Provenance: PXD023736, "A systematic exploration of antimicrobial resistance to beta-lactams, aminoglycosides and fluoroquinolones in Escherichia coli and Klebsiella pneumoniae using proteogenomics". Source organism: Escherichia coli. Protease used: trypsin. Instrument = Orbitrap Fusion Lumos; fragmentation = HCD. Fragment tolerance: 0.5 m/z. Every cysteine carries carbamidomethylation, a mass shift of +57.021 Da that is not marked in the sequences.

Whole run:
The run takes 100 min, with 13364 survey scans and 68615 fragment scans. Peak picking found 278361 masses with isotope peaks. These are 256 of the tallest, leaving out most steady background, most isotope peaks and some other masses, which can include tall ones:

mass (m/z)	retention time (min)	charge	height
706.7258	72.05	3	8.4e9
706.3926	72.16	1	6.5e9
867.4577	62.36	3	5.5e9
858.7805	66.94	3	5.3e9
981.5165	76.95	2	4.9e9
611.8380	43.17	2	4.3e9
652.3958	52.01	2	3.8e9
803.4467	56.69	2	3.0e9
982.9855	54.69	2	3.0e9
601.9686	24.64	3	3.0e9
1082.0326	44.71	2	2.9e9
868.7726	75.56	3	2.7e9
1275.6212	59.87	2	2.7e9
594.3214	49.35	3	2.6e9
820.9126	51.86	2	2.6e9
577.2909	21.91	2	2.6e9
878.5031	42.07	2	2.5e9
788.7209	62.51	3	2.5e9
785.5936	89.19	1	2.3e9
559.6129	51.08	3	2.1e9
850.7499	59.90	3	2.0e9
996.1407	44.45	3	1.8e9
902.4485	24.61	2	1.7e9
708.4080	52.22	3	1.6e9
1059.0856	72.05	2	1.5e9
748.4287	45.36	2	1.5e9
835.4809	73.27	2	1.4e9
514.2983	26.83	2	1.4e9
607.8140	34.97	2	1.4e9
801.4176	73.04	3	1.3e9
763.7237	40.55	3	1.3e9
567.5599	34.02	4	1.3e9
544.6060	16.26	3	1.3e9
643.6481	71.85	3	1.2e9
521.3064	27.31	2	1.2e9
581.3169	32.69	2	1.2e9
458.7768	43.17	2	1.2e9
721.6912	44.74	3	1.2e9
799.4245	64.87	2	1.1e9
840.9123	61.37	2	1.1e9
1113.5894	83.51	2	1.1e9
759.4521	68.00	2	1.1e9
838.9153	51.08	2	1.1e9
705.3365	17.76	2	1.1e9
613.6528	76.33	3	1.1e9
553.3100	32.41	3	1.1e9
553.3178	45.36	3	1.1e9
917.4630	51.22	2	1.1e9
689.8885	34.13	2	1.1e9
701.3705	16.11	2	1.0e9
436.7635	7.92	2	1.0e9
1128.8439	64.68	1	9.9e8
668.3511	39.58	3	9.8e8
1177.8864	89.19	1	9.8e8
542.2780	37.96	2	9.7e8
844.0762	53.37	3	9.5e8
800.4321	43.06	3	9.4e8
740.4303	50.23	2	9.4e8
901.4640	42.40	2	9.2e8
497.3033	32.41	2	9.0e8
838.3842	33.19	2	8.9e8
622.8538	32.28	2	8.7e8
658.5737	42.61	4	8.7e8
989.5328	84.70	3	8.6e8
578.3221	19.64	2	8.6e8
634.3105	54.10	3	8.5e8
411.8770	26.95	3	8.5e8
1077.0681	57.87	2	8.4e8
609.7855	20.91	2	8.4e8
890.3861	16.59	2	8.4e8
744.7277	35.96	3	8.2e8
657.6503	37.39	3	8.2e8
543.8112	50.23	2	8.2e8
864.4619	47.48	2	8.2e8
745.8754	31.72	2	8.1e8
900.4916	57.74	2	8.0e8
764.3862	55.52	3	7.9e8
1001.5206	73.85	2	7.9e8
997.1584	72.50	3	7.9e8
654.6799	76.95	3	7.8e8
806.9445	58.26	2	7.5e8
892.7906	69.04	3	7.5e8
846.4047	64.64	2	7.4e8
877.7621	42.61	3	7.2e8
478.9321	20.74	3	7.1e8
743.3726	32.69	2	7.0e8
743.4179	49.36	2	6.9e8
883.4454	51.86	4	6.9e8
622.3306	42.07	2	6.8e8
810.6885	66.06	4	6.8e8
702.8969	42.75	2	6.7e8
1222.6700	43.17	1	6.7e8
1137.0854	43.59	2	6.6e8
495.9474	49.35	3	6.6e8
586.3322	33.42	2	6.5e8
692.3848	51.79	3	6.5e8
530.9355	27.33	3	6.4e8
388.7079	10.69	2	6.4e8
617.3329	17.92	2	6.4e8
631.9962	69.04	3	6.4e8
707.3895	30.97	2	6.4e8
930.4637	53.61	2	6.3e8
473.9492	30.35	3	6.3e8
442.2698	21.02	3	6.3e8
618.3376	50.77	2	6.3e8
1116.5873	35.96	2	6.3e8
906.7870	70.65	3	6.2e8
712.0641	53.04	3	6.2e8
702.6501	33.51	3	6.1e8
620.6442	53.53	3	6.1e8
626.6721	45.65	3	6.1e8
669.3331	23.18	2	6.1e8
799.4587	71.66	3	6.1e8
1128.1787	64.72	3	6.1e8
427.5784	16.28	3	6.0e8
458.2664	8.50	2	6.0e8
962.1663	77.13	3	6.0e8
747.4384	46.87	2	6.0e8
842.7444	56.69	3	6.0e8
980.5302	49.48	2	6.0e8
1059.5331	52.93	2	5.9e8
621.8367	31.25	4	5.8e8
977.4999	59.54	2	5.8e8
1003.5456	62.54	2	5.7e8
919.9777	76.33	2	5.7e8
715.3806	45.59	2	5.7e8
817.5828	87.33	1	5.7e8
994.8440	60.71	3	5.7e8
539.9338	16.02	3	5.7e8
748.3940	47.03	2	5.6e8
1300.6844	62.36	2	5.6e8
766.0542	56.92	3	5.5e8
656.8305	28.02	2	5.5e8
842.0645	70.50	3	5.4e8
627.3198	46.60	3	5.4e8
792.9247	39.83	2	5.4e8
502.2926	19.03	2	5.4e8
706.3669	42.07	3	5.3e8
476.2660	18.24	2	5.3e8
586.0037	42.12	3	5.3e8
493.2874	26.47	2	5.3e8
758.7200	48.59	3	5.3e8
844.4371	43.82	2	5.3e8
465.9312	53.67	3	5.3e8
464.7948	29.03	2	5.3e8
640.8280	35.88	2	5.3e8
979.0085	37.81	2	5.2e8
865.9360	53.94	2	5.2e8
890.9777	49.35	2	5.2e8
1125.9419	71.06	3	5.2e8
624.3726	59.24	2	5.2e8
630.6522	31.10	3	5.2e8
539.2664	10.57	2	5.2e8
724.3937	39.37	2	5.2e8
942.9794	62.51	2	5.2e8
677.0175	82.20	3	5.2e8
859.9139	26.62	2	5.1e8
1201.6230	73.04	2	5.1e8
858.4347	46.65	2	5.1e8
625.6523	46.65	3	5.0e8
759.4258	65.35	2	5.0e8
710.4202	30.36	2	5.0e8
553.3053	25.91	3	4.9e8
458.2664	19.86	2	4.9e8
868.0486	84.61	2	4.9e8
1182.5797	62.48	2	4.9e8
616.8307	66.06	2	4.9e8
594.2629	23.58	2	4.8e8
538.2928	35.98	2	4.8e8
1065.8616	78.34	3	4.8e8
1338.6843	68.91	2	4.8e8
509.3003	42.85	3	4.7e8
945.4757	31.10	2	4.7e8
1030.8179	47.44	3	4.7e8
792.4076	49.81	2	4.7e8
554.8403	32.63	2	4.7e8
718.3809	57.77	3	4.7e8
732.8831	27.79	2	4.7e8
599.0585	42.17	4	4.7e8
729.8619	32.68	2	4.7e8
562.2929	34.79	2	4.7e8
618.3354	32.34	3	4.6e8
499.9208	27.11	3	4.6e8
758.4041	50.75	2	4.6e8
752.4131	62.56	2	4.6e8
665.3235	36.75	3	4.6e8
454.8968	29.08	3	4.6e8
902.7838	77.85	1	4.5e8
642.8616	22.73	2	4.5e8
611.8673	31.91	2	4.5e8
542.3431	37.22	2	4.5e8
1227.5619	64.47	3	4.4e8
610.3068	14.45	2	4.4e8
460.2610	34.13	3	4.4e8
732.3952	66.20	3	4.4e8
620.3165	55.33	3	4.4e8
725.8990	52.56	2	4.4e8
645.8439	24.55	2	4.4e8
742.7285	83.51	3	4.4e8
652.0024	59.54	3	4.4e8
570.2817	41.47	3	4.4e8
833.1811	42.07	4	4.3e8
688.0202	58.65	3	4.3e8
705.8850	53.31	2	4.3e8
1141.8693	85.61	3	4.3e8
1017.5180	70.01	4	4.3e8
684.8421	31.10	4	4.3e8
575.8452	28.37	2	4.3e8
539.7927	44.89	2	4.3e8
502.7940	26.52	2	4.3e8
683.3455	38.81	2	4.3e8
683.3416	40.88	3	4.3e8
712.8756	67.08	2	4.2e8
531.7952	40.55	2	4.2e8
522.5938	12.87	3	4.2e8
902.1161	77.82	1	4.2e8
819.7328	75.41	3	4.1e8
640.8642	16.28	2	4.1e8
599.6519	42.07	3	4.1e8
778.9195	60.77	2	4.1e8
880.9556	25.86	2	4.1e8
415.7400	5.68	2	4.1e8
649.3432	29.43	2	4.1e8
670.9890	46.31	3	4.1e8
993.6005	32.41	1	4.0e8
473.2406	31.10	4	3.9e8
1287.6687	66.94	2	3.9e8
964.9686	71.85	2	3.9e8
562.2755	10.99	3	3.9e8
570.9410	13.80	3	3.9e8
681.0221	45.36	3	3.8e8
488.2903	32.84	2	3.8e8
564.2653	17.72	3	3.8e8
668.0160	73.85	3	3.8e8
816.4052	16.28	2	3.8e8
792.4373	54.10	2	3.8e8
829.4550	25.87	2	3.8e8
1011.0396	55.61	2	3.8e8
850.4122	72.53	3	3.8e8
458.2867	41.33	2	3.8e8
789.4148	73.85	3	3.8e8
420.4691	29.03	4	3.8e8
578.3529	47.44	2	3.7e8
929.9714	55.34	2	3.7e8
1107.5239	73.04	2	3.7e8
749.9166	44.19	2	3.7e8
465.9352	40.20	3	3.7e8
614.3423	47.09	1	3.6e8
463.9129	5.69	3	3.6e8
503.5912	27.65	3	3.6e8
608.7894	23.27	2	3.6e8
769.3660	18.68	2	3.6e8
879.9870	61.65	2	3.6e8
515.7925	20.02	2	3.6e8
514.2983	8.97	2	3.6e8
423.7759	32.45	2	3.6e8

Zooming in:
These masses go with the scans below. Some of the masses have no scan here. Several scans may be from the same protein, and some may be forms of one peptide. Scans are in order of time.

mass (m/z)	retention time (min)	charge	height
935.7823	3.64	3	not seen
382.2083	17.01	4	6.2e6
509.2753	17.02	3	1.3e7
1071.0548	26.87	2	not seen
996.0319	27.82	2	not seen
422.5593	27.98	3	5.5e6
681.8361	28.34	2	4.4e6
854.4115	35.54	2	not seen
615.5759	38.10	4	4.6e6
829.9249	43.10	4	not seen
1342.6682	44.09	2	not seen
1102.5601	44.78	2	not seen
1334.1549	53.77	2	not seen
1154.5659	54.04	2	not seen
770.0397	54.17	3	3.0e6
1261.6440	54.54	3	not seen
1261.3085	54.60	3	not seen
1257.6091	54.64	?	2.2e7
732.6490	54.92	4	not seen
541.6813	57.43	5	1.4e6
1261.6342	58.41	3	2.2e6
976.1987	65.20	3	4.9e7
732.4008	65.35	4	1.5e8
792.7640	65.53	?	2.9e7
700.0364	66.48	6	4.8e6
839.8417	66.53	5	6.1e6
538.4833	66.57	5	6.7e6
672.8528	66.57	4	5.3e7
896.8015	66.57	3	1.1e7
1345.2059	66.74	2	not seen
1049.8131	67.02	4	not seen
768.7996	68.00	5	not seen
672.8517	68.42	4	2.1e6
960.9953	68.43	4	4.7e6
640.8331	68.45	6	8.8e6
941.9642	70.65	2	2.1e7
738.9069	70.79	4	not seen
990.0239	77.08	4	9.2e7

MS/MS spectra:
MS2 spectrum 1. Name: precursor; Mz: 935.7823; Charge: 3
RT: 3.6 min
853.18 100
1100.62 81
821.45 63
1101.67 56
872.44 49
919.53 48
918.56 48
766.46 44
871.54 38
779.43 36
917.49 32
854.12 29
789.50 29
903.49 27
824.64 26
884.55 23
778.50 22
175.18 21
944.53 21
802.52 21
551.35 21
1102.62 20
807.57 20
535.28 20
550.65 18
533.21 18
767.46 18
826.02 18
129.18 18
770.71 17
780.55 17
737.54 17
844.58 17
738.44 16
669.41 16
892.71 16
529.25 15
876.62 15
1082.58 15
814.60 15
What each peak is: none
Likeliest peptide: unidentified

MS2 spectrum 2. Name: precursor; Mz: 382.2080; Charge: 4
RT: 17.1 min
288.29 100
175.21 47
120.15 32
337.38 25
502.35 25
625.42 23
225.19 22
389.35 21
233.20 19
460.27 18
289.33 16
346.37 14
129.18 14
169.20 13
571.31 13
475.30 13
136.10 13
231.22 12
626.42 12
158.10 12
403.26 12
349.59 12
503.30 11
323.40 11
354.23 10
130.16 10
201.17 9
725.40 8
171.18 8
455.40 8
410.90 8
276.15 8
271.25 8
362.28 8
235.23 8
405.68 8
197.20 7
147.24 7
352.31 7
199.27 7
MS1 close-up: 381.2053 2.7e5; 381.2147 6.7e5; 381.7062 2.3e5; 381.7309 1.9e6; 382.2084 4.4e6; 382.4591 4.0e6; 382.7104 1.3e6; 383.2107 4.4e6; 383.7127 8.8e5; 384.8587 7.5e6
What each peak is:
mz,ion
120.15,imm(F)
158.10,y1-NH3
171.18,b2
175.21,y1
271.25,y2-NH3
288.29,y2
337.38,b7-H2O^2
346.37,b7^2
403.26,y3
410.90,b8-H2O^2
460.27,y4
475.30,b5-H2O
571.31,y5-H2O
Likeliest peptide: LGGKHPTFVEGDIR, 0.99

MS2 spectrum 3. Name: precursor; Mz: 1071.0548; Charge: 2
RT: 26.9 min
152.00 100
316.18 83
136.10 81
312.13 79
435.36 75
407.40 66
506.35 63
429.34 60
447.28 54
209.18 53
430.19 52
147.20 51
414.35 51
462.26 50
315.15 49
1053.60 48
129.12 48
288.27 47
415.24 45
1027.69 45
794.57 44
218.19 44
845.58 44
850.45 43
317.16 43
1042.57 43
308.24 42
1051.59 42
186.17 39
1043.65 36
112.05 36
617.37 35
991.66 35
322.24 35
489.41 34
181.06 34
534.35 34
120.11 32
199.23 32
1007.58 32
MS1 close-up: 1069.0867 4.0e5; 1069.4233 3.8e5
What each peak is:
mz,ion
129.12,y1-H2O
147.20,y1
199.23,a2
209.18,b2-H2O
218.19,y2
435.36,b4
447.28,y5
534.35,b5
850.45,b8
Likeliest peptide: LIAHVGCVSTAESQQLAASAK, 0.90

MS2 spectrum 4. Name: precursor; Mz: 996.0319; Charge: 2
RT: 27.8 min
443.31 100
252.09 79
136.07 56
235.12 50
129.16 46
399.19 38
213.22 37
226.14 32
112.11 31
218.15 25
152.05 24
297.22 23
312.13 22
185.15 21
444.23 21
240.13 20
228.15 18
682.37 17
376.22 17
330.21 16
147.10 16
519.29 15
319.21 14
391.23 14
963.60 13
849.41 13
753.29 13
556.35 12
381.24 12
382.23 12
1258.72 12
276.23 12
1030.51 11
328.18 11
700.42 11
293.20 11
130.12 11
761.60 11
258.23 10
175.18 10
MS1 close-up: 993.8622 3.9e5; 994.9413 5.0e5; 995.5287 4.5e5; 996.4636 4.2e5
What each peak is:
mz,ion
129.16,y1-H2O
136.07,imm(Y)
147.10,y1
185.15,a2
213.22,b2
218.15,y2
328.18,y3-H2O
376.22,b3
443.31,y4
444.23,y4 isotope
556.35,y5
761.60,b6
1030.51,b9-H2O
Likeliest peptide: VLYEKQDTAGSELLPQAK picked at isotope +1, 0.90

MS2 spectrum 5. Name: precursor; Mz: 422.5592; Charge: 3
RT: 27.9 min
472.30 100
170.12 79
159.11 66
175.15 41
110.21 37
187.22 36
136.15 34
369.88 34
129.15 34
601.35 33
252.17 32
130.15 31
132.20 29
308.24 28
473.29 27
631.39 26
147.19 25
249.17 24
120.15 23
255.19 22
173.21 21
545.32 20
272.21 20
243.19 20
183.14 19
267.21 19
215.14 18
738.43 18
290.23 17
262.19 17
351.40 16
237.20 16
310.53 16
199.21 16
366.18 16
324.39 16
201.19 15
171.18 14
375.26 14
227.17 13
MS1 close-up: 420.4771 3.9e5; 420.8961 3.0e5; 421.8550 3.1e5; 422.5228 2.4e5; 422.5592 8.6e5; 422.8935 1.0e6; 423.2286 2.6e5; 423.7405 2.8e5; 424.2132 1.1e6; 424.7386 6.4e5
What each peak is:
mz,ion
110.21,imm(H)
159.11,imm(W)
175.15,y1
262.19,y2
272.21,a2
324.39,b5-H2O^2
369.88,y6^2
375.26,y3
472.30,y4
473.29,y4 isotope
601.35,y5
738.43,y6
Likeliest peptide: WLEVHEPLSR, 0.99

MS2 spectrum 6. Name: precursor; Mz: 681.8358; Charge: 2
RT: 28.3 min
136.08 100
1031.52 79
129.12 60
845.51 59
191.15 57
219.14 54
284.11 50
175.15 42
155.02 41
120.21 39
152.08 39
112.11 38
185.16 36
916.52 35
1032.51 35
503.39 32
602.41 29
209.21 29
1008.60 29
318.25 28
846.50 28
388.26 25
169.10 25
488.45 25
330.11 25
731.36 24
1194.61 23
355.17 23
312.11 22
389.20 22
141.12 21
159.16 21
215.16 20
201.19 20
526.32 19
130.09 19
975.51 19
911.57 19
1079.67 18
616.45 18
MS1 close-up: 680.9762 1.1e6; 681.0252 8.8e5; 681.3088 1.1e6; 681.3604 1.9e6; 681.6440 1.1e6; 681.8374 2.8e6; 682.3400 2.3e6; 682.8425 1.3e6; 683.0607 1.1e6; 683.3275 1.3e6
What each peak is:
mz,ion
120.21,imm(F)
175.15,y1
191.15,a2
201.19,b2-H2O
219.14,b2
388.26,y3
503.39,y4
602.41,y5
731.36,y6
916.52,y8
975.51,b9
1031.52,y9
1032.51,y9 isotope
Likeliest peptide: AFIN[+0.9840]GQEVDVNR, 0.98

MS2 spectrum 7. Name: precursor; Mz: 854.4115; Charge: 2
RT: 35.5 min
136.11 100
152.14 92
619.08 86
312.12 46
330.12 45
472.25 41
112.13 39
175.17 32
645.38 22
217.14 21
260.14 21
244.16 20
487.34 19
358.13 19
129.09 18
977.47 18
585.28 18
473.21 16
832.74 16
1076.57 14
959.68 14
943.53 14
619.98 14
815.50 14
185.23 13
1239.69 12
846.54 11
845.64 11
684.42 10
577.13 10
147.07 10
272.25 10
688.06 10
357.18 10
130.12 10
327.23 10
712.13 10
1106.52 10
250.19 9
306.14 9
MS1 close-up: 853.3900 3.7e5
What each peak is:
mz,ion
112.13,b1
136.11,imm(Y)
175.17,y1
185.23,a2
272.25,a3
357.18,b4
472.25,b5
473.21,b5 isotope
585.28,b6
619.08,y9^2
684.42,y5-NH3
815.50,y6-NH3
845.64,p-H2O^2
943.53,y7-NH3
1106.52,y8-NH3
Likeliest peptide: [-17.0265]-QTSGDLYQMEQIRR, 0.90

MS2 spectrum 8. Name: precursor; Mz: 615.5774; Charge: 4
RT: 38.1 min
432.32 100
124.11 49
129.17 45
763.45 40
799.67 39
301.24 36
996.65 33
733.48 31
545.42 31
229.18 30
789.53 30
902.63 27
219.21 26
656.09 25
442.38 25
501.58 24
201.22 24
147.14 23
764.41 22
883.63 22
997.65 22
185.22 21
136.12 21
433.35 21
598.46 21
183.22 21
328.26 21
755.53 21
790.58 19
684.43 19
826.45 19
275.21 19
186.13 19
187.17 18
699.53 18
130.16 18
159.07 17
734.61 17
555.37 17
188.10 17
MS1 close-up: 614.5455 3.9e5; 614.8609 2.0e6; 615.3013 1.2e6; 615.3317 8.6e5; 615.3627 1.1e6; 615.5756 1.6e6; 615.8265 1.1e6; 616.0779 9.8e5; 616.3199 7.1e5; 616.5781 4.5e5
What each peak is:
mz,ion
147.14,y1
432.32,y4
433.35,y4 isotope
442.38,b4 or b9^2
545.42,y5
555.37,b5
598.46,b12^2
656.09,b13^2
684.43,b6
699.53,b14^2
755.53,b7
763.45,y7
764.41,y7 isotope
799.67,b16^2
826.45,b8
883.63,b9 or b18-H2O^2
996.65,b10
997.65,b10 isotope
Likeliest peptide: VRDALEAAGLKADSAEVSMIPSTK, 0.99

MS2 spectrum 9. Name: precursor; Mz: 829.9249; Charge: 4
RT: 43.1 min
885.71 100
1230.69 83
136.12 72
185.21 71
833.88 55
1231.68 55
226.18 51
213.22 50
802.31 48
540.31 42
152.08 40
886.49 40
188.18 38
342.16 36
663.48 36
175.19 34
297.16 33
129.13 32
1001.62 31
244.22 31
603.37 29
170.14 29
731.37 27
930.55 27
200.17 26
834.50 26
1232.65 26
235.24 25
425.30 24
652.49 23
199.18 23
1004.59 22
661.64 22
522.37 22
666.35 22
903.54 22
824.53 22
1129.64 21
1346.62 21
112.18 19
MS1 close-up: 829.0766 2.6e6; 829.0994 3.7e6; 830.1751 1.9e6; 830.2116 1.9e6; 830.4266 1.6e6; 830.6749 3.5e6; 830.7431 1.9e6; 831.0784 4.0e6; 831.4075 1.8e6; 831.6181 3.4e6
What each peak is:
mz,ion
136.12,imm(Y)
175.19,y1
185.21,a2
213.22,b2
603.37,y4
661.64,b12^2
666.35,y17^3
731.37,y5
802.31,y6
885.71,y15^2
903.54,y7
1004.59,y8
1230.69,y10
1231.68,y10 isotope
Likeliest peptide: VLYEKQDTAGSELLPQAKDPETTAQWIER, 0.90

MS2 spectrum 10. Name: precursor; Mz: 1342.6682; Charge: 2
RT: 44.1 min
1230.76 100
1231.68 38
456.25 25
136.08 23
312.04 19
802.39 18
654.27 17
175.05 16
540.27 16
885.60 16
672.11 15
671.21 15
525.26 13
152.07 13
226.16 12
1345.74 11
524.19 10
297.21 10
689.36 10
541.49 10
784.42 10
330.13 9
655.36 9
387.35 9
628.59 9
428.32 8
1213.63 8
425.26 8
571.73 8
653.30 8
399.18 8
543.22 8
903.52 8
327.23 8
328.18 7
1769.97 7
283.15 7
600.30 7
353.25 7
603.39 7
Against scan 9, this peptide measures about 632.35 Da lighter. Shared peaks include scan 9's y1, y4, y7 and y10.
What each peak is:
mz,ion
175.05,y1
226.16,b2-H2O
327.23,b3-H2O
399.18,b4-NH3
456.25,b5-NH3
543.22,b6-NH3
603.39,y4
671.21,b7-H2O
672.11,b7-NH3
689.36,b7
784.42,b8-H2O or y6-H2O
802.39,b8 or y6
885.60,y15^2 or y7-H2O
903.52,y7
1213.63,y10-NH3
1230.76,y10
1231.68,y10 isotope
1345.74,y11
1769.97,y15
Likeliest peptide: QDTAGSELLPQAKDPETTAQWIER, 0.90

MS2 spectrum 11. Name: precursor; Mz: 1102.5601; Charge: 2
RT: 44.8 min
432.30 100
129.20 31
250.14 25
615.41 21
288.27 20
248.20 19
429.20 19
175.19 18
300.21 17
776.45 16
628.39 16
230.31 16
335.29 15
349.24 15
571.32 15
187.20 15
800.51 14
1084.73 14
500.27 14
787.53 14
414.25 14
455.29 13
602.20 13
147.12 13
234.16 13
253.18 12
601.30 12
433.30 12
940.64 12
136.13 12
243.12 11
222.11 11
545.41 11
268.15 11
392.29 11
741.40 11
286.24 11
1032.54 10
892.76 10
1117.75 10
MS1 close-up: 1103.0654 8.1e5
Against scan 8, this peptide measures about 255.17 Da lighter. Shared peaks include scan 8's y1, y4 and y5. Shifted by that mass: that scan's b5 to 300.21 (b3 here), b6 to 429.20 (b4 here), b7 to 500.27 (b5 here), b8 to 571.32 (b6 here), b10 to 741.40 (b8 here).
What each peak is:
mz,ion
129.20,y1-H2O
147.12,y1
187.20,b2
248.20,y2
300.21,b3
335.29,y3
414.25,y4-H2O
429.20,b4
432.30,y4
433.30,y4 isotope
500.27,b5
545.41,y5
571.32,b6
628.39,b7
741.40,b8
940.64,b10
Likeliest peptide: DALEAAGLKADSAEVSMIPSTK, 0.99

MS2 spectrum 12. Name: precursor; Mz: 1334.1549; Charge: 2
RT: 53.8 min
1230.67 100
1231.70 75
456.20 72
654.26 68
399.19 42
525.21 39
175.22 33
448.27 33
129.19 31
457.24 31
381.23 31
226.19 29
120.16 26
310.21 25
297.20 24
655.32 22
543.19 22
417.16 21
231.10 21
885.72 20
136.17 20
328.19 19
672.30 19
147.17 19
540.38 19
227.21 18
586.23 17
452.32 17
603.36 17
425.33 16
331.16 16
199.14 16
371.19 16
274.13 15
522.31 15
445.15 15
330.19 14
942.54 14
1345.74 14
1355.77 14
Relative to scan 10, this peptide measures about 17.03 Da lighter. The peaks in common include that scan's y1, y4, y10 and y11. Shifted by that mass: that scan's b7 to 672.30.
What each peak is:
mz,ion
175.22,y1
199.14,a2
310.21,b3-H2O
328.19,b3
371.19,a4
381.23,b4-H2O
399.19,b4
417.16,y3
456.20,b5
525.21,b6-H2O
543.19,b6
603.36,y4
654.26,b7-H2O
672.30,b7
885.72,y15^2
1230.67,y10
1231.70,y10 isotope
1345.74,y11
Likeliest peptide: [-17.0265]-QDTAGSELLPQAKDPETTAQWIER, 0.99

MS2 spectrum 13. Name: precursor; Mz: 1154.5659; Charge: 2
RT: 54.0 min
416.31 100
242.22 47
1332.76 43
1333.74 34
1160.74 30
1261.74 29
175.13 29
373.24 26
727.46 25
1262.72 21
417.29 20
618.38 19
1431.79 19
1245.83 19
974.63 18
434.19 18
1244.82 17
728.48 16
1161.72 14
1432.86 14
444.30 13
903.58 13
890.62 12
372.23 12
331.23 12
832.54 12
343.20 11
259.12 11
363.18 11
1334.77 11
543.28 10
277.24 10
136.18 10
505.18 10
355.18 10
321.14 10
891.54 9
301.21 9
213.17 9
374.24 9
What each peak is:
mz,ion
175.13,y1
242.22,b2
355.18,b3-H2O
373.24,b3
374.24,b3 isotope
416.31,y4
417.29,y4 isotope
444.30,b4
618.38,y6
832.54,y8
903.58,y9
974.63,y10
1160.74,y12
1161.72,y12 isotope
1261.74,y13
1262.72,y13 isotope
1332.76,y14
1333.74,y14 isotope
1431.79,y15
1432.86,y15 isotope
Likeliest peptide: IQMACCLVATGEAATISDGLAR, 0.90

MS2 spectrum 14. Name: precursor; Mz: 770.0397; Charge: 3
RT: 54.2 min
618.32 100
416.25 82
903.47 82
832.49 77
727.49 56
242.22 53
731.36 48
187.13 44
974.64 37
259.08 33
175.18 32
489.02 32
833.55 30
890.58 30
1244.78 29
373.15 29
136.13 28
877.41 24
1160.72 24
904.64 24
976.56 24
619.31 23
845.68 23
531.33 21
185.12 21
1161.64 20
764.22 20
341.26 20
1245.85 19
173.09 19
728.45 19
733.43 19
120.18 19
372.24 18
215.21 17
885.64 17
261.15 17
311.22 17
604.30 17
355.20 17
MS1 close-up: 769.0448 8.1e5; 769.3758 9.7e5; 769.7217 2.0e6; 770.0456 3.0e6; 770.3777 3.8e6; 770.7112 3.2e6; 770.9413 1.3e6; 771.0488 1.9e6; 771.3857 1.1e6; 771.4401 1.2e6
The same neutral mass as scan 13, at another charge and at about the same time. The peaks in common include scan 13's b3, y1, y4, y6, y8, y9, y10 and y12.
What each peak is:
mz,ion
175.18,y1
187.13,b3^2
242.22,b2
341.26,y3-H2O
355.20,b3-H2O
373.15,b3
416.25,y4
531.33,y5
604.30,b5
618.32,y6
619.31,y6 isotope
731.36,y7
832.49,y8
833.55,y8 isotope
877.41,b7
903.47,y9
904.64,y9 isotope
974.64,y10
976.56,b8
1160.72,y12
1161.64,y12 isotope
Likeliest peptide: IQMACCLVATGEAATISDGLAR, 0.99

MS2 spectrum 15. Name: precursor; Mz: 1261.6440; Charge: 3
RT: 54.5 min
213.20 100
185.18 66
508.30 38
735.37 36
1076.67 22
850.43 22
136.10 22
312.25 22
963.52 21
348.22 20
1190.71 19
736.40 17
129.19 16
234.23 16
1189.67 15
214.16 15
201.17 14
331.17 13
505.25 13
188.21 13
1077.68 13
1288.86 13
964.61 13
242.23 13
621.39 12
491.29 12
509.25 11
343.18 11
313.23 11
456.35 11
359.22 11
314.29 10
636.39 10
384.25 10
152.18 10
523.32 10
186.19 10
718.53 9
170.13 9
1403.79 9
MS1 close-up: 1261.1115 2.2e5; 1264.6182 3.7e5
What each peak is:
mz,ion
129.19,y1-H2O
136.10,imm(Y)
185.18,a2
213.20,b2
234.23,y2
312.25,b3
331.17,y3-NH3
348.22,y3
491.29,y4-NH3
508.30,y4
509.25,y4 isotope
621.39,y5
735.37,y6
736.40,y6 isotope
850.43,y7
963.52,y8
964.61,y8 isotope
1076.67,y9
1077.68,y9 isotope
1189.67,y10
1288.86,y11 or b25-NH3^2
1403.79,y12
Likeliest peptide: VLVTGGSGYIGSHTCVQLLQNGHDVIILDNLCNSK picked at isotope +1, 0.75; alternatively VLVTGGSGYIGSHTCVQLLQN[+0.9840]GHDVIILDNLCNSK, 0.15

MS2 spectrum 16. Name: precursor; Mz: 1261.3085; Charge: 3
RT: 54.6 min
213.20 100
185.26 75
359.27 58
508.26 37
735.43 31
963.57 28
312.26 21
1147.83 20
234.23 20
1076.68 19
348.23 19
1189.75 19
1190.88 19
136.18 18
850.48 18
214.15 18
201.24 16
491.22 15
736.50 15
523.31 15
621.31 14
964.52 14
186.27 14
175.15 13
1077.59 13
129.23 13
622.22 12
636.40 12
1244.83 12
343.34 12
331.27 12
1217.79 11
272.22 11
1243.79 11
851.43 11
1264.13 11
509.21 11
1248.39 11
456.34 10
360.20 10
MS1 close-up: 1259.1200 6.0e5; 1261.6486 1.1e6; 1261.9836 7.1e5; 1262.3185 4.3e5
What each peak is:
mz,ion
129.23,y1-H2O
136.18,imm(Y)
185.26,a2
213.20,b2
234.23,y2
312.26,b3
331.27,y3-NH3
348.23,y3
491.22,y4-NH3
508.26,y4
509.21,y4 isotope
621.31,y5
735.43,y6
736.50,y6 isotope
850.48,y7
851.43,y7 isotope
963.57,y8
964.52,y8 isotope
1076.68,y9
1077.59,y9 isotope
1189.75,y10
Likeliest peptide: VLVTGGSGYIGSHTCVQLLQNGHDVIILDNLCNSK, 0.90

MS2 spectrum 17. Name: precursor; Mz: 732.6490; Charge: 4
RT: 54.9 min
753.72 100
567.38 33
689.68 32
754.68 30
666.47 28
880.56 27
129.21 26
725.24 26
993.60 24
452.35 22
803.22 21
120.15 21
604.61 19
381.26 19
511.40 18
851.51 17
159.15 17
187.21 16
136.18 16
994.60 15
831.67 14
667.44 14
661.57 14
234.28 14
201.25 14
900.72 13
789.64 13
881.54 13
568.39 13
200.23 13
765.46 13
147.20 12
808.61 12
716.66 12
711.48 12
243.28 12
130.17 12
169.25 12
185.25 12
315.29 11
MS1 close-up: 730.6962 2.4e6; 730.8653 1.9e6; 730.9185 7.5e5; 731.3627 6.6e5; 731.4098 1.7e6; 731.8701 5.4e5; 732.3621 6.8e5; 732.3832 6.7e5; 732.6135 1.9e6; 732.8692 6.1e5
What each peak is:
mz,ion
120.15,imm(F)
129.21,y1-H2O
136.18,imm(Y)
147.20,y1
185.25,b2
234.28,y2
381.26,y3
452.35,y4
567.38,y5
568.39,y5 isotope
604.61,b11^2
666.47,y6
667.44,y6 isotope
689.68,b13^2
725.24,b14^2
753.72,b15^2
765.46,y7
803.22,b16^2
831.67,b17^2
880.56,y8
881.54,y8 isotope
993.60,y9
994.60,y9 isotope
Likeliest peptide: LANKPGVHIYNLGAGVGSSVLDVVN[+0.9840]AFSK, 0.98

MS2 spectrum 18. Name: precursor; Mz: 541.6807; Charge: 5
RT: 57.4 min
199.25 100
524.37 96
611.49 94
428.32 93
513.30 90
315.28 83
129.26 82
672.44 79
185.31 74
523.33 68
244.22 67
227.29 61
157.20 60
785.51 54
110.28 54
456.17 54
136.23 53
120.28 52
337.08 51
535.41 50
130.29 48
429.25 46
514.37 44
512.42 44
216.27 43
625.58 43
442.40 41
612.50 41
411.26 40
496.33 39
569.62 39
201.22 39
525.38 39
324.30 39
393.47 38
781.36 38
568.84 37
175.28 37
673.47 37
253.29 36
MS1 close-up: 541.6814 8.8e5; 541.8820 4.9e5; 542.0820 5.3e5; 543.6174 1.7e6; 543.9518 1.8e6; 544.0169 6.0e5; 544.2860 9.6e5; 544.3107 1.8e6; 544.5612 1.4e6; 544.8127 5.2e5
What each peak is:
mz,ion
110.28,imm(H)
120.28,imm(F)
216.27,a2
244.22,b2
315.28,b3
428.32,b4
535.41,y5
672.44,y6
673.47,y6 isotope
785.51,y7
Likeliest peptide: NEALM[+15.9949]TEILHDHAIDTVIHFAGLK, 0.90

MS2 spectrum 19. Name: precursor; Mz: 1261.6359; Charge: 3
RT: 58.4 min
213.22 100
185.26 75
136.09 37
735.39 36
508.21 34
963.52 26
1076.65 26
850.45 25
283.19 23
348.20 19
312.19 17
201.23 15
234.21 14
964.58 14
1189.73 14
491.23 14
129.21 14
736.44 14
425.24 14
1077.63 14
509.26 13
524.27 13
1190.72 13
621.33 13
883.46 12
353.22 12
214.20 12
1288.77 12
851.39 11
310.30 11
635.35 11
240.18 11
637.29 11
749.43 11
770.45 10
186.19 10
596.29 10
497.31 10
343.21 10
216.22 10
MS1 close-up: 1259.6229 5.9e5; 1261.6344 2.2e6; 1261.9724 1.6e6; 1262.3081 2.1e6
Relative to scan 16, the neutral mass is about 0.98 Da heavier. Recurring here: that scan's y3, y4, y5, y6, y7, y8, y9 and y10.
What each peak is:
mz,ion
129.21,y1-H2O
136.09,imm(Y)
185.26,a2
213.22,b2
216.22,y2-H2O
234.21,y2
312.19,b3
348.20,y3
491.23,y4-NH3
508.21,y4
509.26,y4 isotope
621.33,y5
735.39,y6
736.44,y6 isotope
850.45,y7
851.39,y7 isotope
963.52,y8
964.58,y8 isotope
1076.65,y9
1077.63,y9 isotope
1189.73,y10
1288.77,y11
Likeliest peptide: VLVTGGSGYIGSHTCVQLLQN[+0.9840]GHDVIILDNLCNSK, 0.65; alternatively VLVTGGSGYIGSHTCVQLLQNGHDVIILDNLCNSK picked at isotope +1, 0.10

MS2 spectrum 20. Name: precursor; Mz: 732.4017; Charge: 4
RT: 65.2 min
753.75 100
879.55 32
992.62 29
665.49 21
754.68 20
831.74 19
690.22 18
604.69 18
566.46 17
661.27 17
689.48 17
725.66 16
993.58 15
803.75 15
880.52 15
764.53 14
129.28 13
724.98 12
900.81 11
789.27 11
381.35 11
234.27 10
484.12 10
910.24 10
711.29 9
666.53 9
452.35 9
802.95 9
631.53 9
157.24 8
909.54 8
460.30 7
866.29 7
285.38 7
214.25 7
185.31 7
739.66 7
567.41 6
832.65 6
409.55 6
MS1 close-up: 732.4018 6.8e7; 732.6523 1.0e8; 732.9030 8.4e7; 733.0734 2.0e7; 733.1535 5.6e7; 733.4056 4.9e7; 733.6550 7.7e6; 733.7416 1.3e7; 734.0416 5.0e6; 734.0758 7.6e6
Compared with scan 17, the neutral mass is about 0.99 Da lighter. The peaks in common include scan 17's b13^2, b14^2, b15^2, b16^2, b17^2, y2, y3 and y4.
What each peak is:
mz,ion
129.28,y1-H2O
157.24,a2
185.31,b2
214.25,b4^2
234.27,y2
381.35,y3
452.35,y4
566.46,y5
567.41,y5 isotope
604.69,b11^2
661.27,b12^2
665.49,y6
666.53,y6 isotope
689.48,b13^2
724.98,b14^2
753.75,b15^2
764.53,y7
802.95,b16^2
831.74,b17^2
866.29,b18-H2O^2
879.55,y8
880.52,y8 isotope
992.62,y9
993.58,y9 isotope
Likeliest peptide: LANKPGVHIYNLGAGVGSSVLDVVNAFSK, 0.99

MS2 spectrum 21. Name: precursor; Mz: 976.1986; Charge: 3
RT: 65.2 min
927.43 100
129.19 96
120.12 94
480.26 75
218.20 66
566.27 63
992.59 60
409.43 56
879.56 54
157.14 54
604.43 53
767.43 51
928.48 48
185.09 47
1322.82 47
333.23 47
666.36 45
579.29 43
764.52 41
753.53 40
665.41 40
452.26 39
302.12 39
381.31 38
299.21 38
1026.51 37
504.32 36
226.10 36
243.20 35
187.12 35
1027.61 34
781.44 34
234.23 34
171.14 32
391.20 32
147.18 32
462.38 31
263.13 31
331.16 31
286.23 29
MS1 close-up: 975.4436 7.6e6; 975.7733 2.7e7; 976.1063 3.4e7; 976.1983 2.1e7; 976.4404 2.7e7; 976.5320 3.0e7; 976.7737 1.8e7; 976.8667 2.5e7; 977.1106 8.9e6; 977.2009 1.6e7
Same neutral mass as scan 20, at another charge and at about the same time. Recurring here: scan 20's y2, y3, y4, y5, y6, y7, y8 and y9.
What each peak is:
mz,ion
120.12,imm(F)
129.19,y1-H2O
147.18,y1
157.14,a2
185.09,b2
234.23,y2
299.21,b3
333.23,y6^2
381.31,y3
409.43,b8^2
452.26,y4
566.27,y5
604.43,b11^2
665.41,y6
753.53,b15^2
764.52,y7
879.56,y8
992.59,y9
1322.82,y13
Likeliest peptide: LANKPGVHIYNLGAGVGSSVLDVVNAFSK, 0.99

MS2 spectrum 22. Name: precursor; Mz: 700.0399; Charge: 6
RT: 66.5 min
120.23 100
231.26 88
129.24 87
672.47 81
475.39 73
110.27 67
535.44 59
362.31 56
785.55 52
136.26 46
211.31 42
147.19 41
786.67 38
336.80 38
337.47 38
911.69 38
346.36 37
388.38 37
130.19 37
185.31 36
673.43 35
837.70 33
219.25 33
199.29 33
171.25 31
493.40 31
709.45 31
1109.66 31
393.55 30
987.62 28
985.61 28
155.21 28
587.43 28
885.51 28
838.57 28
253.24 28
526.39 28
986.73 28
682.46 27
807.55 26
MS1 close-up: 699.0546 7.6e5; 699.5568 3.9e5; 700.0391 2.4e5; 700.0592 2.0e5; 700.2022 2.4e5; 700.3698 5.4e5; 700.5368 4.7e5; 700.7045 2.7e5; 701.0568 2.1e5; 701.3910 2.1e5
Compared with scan 18, the neutral mass is about 1490.83 Da heavier. The peaks in common include scan 18's y5, y6 and y7.
What each peak is:
mz,ion
110.27,imm(H)
120.23,imm(F)
129.24,y1-H2O
147.19,y1
171.25,b2
336.80,y6^2
346.36,b7^2
388.38,y4
393.55,y7^2
475.39,b5-H2O
493.40,b5
535.44,y5
672.47,y6
673.43,y6 isotope
785.55,y7
837.70,y15^2
911.69,b17^2
985.61,y9
Likeliest peptide: LGGKHPTFVEGDIRNEALMTEILHDHAIDTVIHFAGLK, 0.90

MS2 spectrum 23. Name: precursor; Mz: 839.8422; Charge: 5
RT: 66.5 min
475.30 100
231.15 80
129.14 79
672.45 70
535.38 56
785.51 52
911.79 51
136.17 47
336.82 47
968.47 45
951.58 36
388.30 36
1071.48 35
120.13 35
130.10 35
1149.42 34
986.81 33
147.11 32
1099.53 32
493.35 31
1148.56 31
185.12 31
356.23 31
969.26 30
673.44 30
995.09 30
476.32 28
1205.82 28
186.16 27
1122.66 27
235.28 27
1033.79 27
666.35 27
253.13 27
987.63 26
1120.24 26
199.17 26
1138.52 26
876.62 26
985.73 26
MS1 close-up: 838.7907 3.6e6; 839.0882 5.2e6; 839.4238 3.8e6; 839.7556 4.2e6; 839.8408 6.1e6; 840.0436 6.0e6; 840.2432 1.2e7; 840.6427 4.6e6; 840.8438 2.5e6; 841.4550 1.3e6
The same neutral mass as scan 22, in a different charge state and at about the same time. The peaks in common include that scan's b17^2, y1, y4, y5, y6, y6^2, y7 and y9.
What each peak is:
mz,ion
120.13,imm(F)
129.14,y1-H2O
147.11,y1
336.82,y6^2
356.23,b4
388.30,y4
475.30,b5-H2O
493.35,b5
535.38,y5
672.45,y6
673.44,y6 isotope
785.51,y7
911.79,b17^2
985.73,y9
986.81,y26^3
995.09,b27^3
1033.79,b19^2
1120.24,y30^3
1148.56,b21^2
Likeliest peptide: LGGKHPTFVEGDIRNEALMTEILHDHAIDTVIHFAGLK, 0.90

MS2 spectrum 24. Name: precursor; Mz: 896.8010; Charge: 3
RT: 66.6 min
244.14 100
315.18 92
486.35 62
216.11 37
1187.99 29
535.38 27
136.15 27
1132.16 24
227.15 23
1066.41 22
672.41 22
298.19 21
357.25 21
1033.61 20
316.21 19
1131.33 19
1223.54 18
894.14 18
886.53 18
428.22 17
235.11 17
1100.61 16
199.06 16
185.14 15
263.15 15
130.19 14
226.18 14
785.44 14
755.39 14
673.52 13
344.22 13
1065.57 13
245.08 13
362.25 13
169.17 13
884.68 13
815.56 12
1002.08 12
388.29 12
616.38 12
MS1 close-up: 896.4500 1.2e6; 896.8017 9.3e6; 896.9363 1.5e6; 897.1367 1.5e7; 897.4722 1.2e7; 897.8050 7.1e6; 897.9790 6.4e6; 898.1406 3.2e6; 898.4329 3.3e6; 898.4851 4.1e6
Relative to scan 18, the neutral mass is about 15.99 Da lighter. Recurring here: scan 18's b2, b3, b4, y5, y6 and y7.
What each peak is:
mz,ion
216.11,a2
226.18,b2-H2O
227.15,b2-NH3
244.14,b2
298.19,b3-NH3
315.18,b3
388.29,y4
428.22,b4
535.38,y5
672.41,y6
785.44,y7
884.68,y8
894.14,y16^2 or b16-H2O^2
1065.57,y19^2
1100.61,y10
1131.33,y20^2
1187.99,y21^2
1223.54,y22^2
Likeliest peptide: NEALMTEILHDHAIDTVIHFAGLK, 0.99

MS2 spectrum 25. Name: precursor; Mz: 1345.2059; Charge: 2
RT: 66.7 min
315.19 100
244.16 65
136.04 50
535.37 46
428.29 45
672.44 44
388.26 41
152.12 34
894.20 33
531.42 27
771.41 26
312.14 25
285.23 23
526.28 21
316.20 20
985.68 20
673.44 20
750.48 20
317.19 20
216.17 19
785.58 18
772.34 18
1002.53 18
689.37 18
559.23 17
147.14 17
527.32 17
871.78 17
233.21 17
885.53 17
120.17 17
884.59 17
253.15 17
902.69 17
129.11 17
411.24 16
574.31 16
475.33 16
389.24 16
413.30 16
What each peak is:
mz,ion
120.17,imm(F)
129.11,y1-H2O
147.14,y1
216.17,a2
244.16,b2
315.19,b3
388.26,y4
411.24,b4-NH3
428.29,b4
535.37,y5
559.23,b5
672.44,y6
673.44,y6 isotope
771.41,b7-H2O
785.58,y7
884.59,y8
885.53,b8-NH3
894.20,y16^2
985.68,y9
Likeliest peptide: NEALMTEILHDHAIDTVIHFAGLK picked at isotope +1, 0.99

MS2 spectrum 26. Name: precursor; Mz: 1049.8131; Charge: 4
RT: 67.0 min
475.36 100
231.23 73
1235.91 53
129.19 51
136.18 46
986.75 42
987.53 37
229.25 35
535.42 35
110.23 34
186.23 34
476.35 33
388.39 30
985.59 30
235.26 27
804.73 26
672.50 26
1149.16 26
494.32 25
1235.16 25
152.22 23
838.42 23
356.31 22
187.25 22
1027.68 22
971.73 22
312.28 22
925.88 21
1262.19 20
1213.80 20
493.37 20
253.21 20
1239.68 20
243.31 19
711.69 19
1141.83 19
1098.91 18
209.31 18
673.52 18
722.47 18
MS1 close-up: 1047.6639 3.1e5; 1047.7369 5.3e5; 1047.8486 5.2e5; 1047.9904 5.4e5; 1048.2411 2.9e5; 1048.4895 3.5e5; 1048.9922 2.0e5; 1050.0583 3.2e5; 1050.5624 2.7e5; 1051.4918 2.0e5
What each peak is:
mz,ion
110.23,imm(H)
129.19,y1-H2O
243.31,y2-NH3
356.31,b4
388.39,y4
475.36,b5-H2O
476.35,b5-H2O isotope
493.37,b5
535.42,y5
672.50,y6
711.69,y13^2
838.42,b8
925.88,b25^3
985.59,y9
986.75,y26^3
1213.80,y11
1235.16,y33^3
Likeliest peptide: LGGKHPTFVEGDIRNEALMTEILHDHAIDTVIHFAGLK picked at isotope +1, 0.50; alternatively LGGKHPTFVEGDIRN[+0.9840]EALMTEILHDHAIDTVIHFAGLK, 0.40
The 1 Da shift has two readings: isotope or deamidation.

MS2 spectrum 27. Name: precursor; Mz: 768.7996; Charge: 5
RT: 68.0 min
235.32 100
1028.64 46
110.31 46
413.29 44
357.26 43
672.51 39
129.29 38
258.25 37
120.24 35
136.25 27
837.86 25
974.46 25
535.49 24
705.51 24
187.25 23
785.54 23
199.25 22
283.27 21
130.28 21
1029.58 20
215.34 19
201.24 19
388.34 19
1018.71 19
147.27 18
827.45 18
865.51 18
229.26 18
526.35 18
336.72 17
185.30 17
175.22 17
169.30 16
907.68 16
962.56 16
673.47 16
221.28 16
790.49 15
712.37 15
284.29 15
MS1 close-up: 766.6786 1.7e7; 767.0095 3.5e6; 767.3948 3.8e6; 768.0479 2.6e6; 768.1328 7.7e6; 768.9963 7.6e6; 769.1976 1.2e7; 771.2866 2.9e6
Against scan 23, this peptide measures about 355.21 Da lighter. Shared peaks include scan 23's y1, y4, y5, y6, y6^2 and y7.
What each peak is:
mz,ion
110.31,imm(H)
120.24,imm(F)
129.29,y1-H2O
147.27,y1
235.32,b2
336.72,y6^2
388.34,y4
535.49,y5
672.51,y6
673.47,y6 isotope
785.54,y7
790.49,b14^2
837.86,y15^2
865.51,b8-H2O
1018.71,b18-H2O^2
Likeliest peptide: HPTFVEGDIRNEALMTEILHDHAIDTVIHFAGLK, 0.90

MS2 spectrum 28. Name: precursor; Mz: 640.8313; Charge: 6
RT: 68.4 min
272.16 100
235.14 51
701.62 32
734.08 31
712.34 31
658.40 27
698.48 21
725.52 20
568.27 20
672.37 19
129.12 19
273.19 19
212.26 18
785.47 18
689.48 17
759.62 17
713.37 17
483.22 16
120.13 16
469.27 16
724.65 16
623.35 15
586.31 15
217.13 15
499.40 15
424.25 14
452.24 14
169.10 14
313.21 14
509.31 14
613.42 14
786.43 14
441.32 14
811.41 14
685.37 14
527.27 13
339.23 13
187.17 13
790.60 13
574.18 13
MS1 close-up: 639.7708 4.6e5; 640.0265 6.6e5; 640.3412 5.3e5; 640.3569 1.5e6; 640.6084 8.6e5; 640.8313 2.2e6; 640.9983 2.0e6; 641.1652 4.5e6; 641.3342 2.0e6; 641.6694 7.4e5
Same neutral mass as scan 27, at another charge and at about the same time. Recurring here: that scan's b2, b14^2, y6 and y7.
What each peak is:
mz,ion
120.13,imm(F)
129.12,y1-H2O
217.13,b2-H2O
235.14,b2
483.22,b4
672.37,y6
698.48,b12^2
734.08,b13^2
785.47,y7
790.60,b14^2
Likeliest peptide: HPTFVEGDIRNEALMTEILHDHAIDTVIHFAGLK, 0.60

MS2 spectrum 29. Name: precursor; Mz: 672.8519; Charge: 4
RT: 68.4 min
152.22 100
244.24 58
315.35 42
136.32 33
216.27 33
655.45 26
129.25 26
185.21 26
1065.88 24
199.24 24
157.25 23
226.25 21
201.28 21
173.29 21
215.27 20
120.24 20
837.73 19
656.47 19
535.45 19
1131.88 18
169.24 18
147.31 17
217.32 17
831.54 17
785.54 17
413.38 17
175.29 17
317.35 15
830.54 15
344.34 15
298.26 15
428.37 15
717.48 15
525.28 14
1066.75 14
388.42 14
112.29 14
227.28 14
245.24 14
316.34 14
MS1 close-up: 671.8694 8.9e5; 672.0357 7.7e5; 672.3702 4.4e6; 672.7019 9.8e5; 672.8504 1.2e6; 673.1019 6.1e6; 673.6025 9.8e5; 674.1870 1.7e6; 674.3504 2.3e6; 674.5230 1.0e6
Same neutral mass as scan 24, in a different charge state, but 2 min later. Shared peaks include scan 24's b2, b3, b4, y4, y5, y7 and y19^2.
What each peak is:
mz,ion
120.24,imm(F)
129.25,y1-H2O
147.31,y1
216.27,a2
226.25,b2-H2O
244.24,b2
298.26,b3-NH3
315.35,b3
317.35,y3
388.42,y4
428.37,b4
535.45,y5
655.45,y6-NH3
785.54,y7
837.73,y15^2
1065.88,y19^2
Likeliest peptide: NEALMTEILHDHAIDTVIHFAGLK, 0.90

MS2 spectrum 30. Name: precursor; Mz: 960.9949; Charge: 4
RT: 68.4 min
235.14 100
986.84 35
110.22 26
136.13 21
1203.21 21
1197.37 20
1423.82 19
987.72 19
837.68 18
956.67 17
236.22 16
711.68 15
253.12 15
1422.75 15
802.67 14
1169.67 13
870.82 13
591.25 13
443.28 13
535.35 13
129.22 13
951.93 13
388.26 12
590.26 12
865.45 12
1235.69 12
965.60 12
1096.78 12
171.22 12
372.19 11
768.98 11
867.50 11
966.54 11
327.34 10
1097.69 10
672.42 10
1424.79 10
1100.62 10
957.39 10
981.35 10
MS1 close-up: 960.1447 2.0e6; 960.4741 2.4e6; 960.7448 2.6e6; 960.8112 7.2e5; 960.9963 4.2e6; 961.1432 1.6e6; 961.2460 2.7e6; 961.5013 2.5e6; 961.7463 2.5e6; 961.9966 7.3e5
What each peak is:
mz,ion
110.22,imm(H)
129.22,y1-H2O
235.14,b2
388.26,y4
535.35,y5
672.42,y6
711.68,y13^2
768.98,y14^2 or b20^3
837.68,y15^2
865.45,b8-H2O
867.50,y8-NH3
986.84,y26^3
1100.62,y10
1422.75,y25^2
Likeliest peptide: HPTFVEGDIRNEALMTEILHDHAIDTVIHFAGLK picked at isotope +1, 0.80; alternatively HPTFVEGDIRN[+0.9840]EALMTEILHDHAIDTVIHFAGLK, 0.05
The 1 Da shift has two readings: isotope or deamidation.

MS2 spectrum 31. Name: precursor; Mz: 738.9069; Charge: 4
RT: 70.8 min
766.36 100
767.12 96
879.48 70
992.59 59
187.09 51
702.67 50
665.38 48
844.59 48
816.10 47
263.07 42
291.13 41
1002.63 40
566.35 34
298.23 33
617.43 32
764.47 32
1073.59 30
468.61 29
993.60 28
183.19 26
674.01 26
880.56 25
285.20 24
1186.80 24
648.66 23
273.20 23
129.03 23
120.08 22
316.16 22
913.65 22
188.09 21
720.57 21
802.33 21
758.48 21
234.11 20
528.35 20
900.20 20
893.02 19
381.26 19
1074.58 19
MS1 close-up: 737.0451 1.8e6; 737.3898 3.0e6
What each peak is: none
Likeliest peptide: no reliable match

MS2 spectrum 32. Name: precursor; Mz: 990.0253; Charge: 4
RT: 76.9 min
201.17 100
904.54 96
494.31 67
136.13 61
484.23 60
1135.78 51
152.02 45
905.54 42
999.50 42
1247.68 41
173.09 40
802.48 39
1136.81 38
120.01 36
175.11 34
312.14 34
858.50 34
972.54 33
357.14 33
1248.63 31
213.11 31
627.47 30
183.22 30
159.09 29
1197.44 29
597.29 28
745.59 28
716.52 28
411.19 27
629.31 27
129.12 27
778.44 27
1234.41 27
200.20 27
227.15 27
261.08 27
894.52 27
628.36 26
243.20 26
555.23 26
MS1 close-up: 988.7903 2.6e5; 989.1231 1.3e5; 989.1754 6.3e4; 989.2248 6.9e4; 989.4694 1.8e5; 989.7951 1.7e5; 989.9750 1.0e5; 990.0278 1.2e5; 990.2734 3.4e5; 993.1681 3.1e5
What each peak is: none
Likeliest peptide: unidentified

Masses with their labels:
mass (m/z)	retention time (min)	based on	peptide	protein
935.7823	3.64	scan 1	no label	-
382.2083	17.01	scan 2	LGGKHPTFVEGDIR	galE
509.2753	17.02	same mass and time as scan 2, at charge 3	LGGKHPTFVEGDIR	galE
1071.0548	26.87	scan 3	LIAHVGCVSTAESQQLAASAK	nanA
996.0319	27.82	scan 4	VLYEKQDTAGSELLPQAK picked at isotope +1	ybiB
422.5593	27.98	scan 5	WLEVHEPLSR	erfK
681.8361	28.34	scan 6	AFIN[+0.9840]GQEVDVNR	erfK
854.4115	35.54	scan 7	[-17.0265]-QTSGDLYQMEQIRR	nanA
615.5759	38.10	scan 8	VRDALEAAGLKADSAEVSMIPSTK	yebC
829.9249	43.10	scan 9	VLYEKQDTAGSELLPQAKDPETTAQWIER	ybiB
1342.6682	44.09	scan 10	QDTAGSELLPQAKDPETTAQWIER	ybiB
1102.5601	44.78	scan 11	DALEAAGLKADSAEVSMIPSTK	yebC
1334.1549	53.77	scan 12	[-17.0265]-QDTAGSELLPQAKDPETTAQWIER	ybiB
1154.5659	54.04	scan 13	IQMACCLVATGEAATISDGLAR	ybiB
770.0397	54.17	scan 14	IQMACCLVATGEAATISDGLAR	ybiB
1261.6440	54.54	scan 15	VLVTGGSGYIGSHTCVQLLQNGHDVIILDNLCNSK picked at isotope +1 (modification uncertain)	galE
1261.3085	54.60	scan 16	VLVTGGSGYIGSHTCVQLLQNGHDVIILDNLCNSK	galE
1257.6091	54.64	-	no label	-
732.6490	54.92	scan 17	LANKPGVHIYNLGAGVGSSVLDVVN[+0.9840]AFSK	a variant or close relative of galE
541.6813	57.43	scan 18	NEALM[+15.9949]TEILHDHAIDTVIHFAGLK	galE
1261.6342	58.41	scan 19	VLVTGGSGYIGSHTCVQLLQN[+0.9840]GHDVIILDNLCNSK (uncertain)	galE, if the peptide is right
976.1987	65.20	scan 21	LANKPGVHIYNLGAGVGSSVLDVVNAFSK	a variant or close relative of galE
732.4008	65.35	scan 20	LANKPGVHIYNLGAGVGSSVLDVVNAFSK	a variant or close relative of galE
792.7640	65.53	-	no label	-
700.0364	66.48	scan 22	LGGKHPTFVEGDIRNEALMTEILHDHAIDTVIHFAGLK	galE
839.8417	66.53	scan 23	LGGKHPTFVEGDIRNEALMTEILHDHAIDTVIHFAGLK	galE
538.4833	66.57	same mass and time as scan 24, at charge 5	NEALMTEILHDHAIDTVIHFAGLK	galE
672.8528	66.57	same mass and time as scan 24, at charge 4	NEALMTEILHDHAIDTVIHFAGLK	galE
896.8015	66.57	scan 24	NEALMTEILHDHAIDTVIHFAGLK	galE
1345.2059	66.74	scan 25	NEALMTEILHDHAIDTVIHFAGLK picked at isotope +1	galE
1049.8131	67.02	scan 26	LGGKHPTFVEGDIRNEALMTEILHDHAIDTVIHFAGLK picked at isotope +1 (uncertain)	galE
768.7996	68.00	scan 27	HPTFVEGDIRNEALMTEILHDHAIDTVIHFAGLK	galE
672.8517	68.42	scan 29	NEALMTEILHDHAIDTVIHFAGLK	galE
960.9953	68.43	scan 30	HPTFVEGDIRNEALMTEILHDHAIDTVIHFAGLK picked at isotope +1 (uncertain)	galE
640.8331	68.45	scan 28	HPTFVEGDIRNEALMTEILHDHAIDTVIHFAGLK (uncertain)	galE, if the peptide is right
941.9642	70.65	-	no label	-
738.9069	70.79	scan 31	no label	-
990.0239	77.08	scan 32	no label	-

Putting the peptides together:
- Scans 2, 15, 16, 17, 18, 20, 21, 22, 23, 24, 25, 26, 27, 29 and 30: 6 peptides of UDP-glucose 4-epimerase (galE, P09147) or of its close relatives. Scans 19 and 28 may belong here too.
- Scans 3 and 7: 2 peptides of N-acetylneuraminate lyase (nanA, P0A6L5). These scans cover residues 76-96 and 166-179 of its 297 residues.
- Scans 4, 9, 10, 12, 13 and 14: 4 peptides of Uncharacterized protein YbiB (ybiB, P30177). These scans cover residues 252-280 and 294-315 of its 320 residues.
- Scans 5 and 6: 2 peptides of Probable L,D-transpeptidase ErfK/SrfK (erfK, P39176). These scans cover residues 246-255 and 276-287 of its 310 residues.
- Scans 8 and 11: 2 peptides of Probable transcriptional regulatory protein YebC (yebC, P67176). These scans cover residues 182-205 of its 246 residues.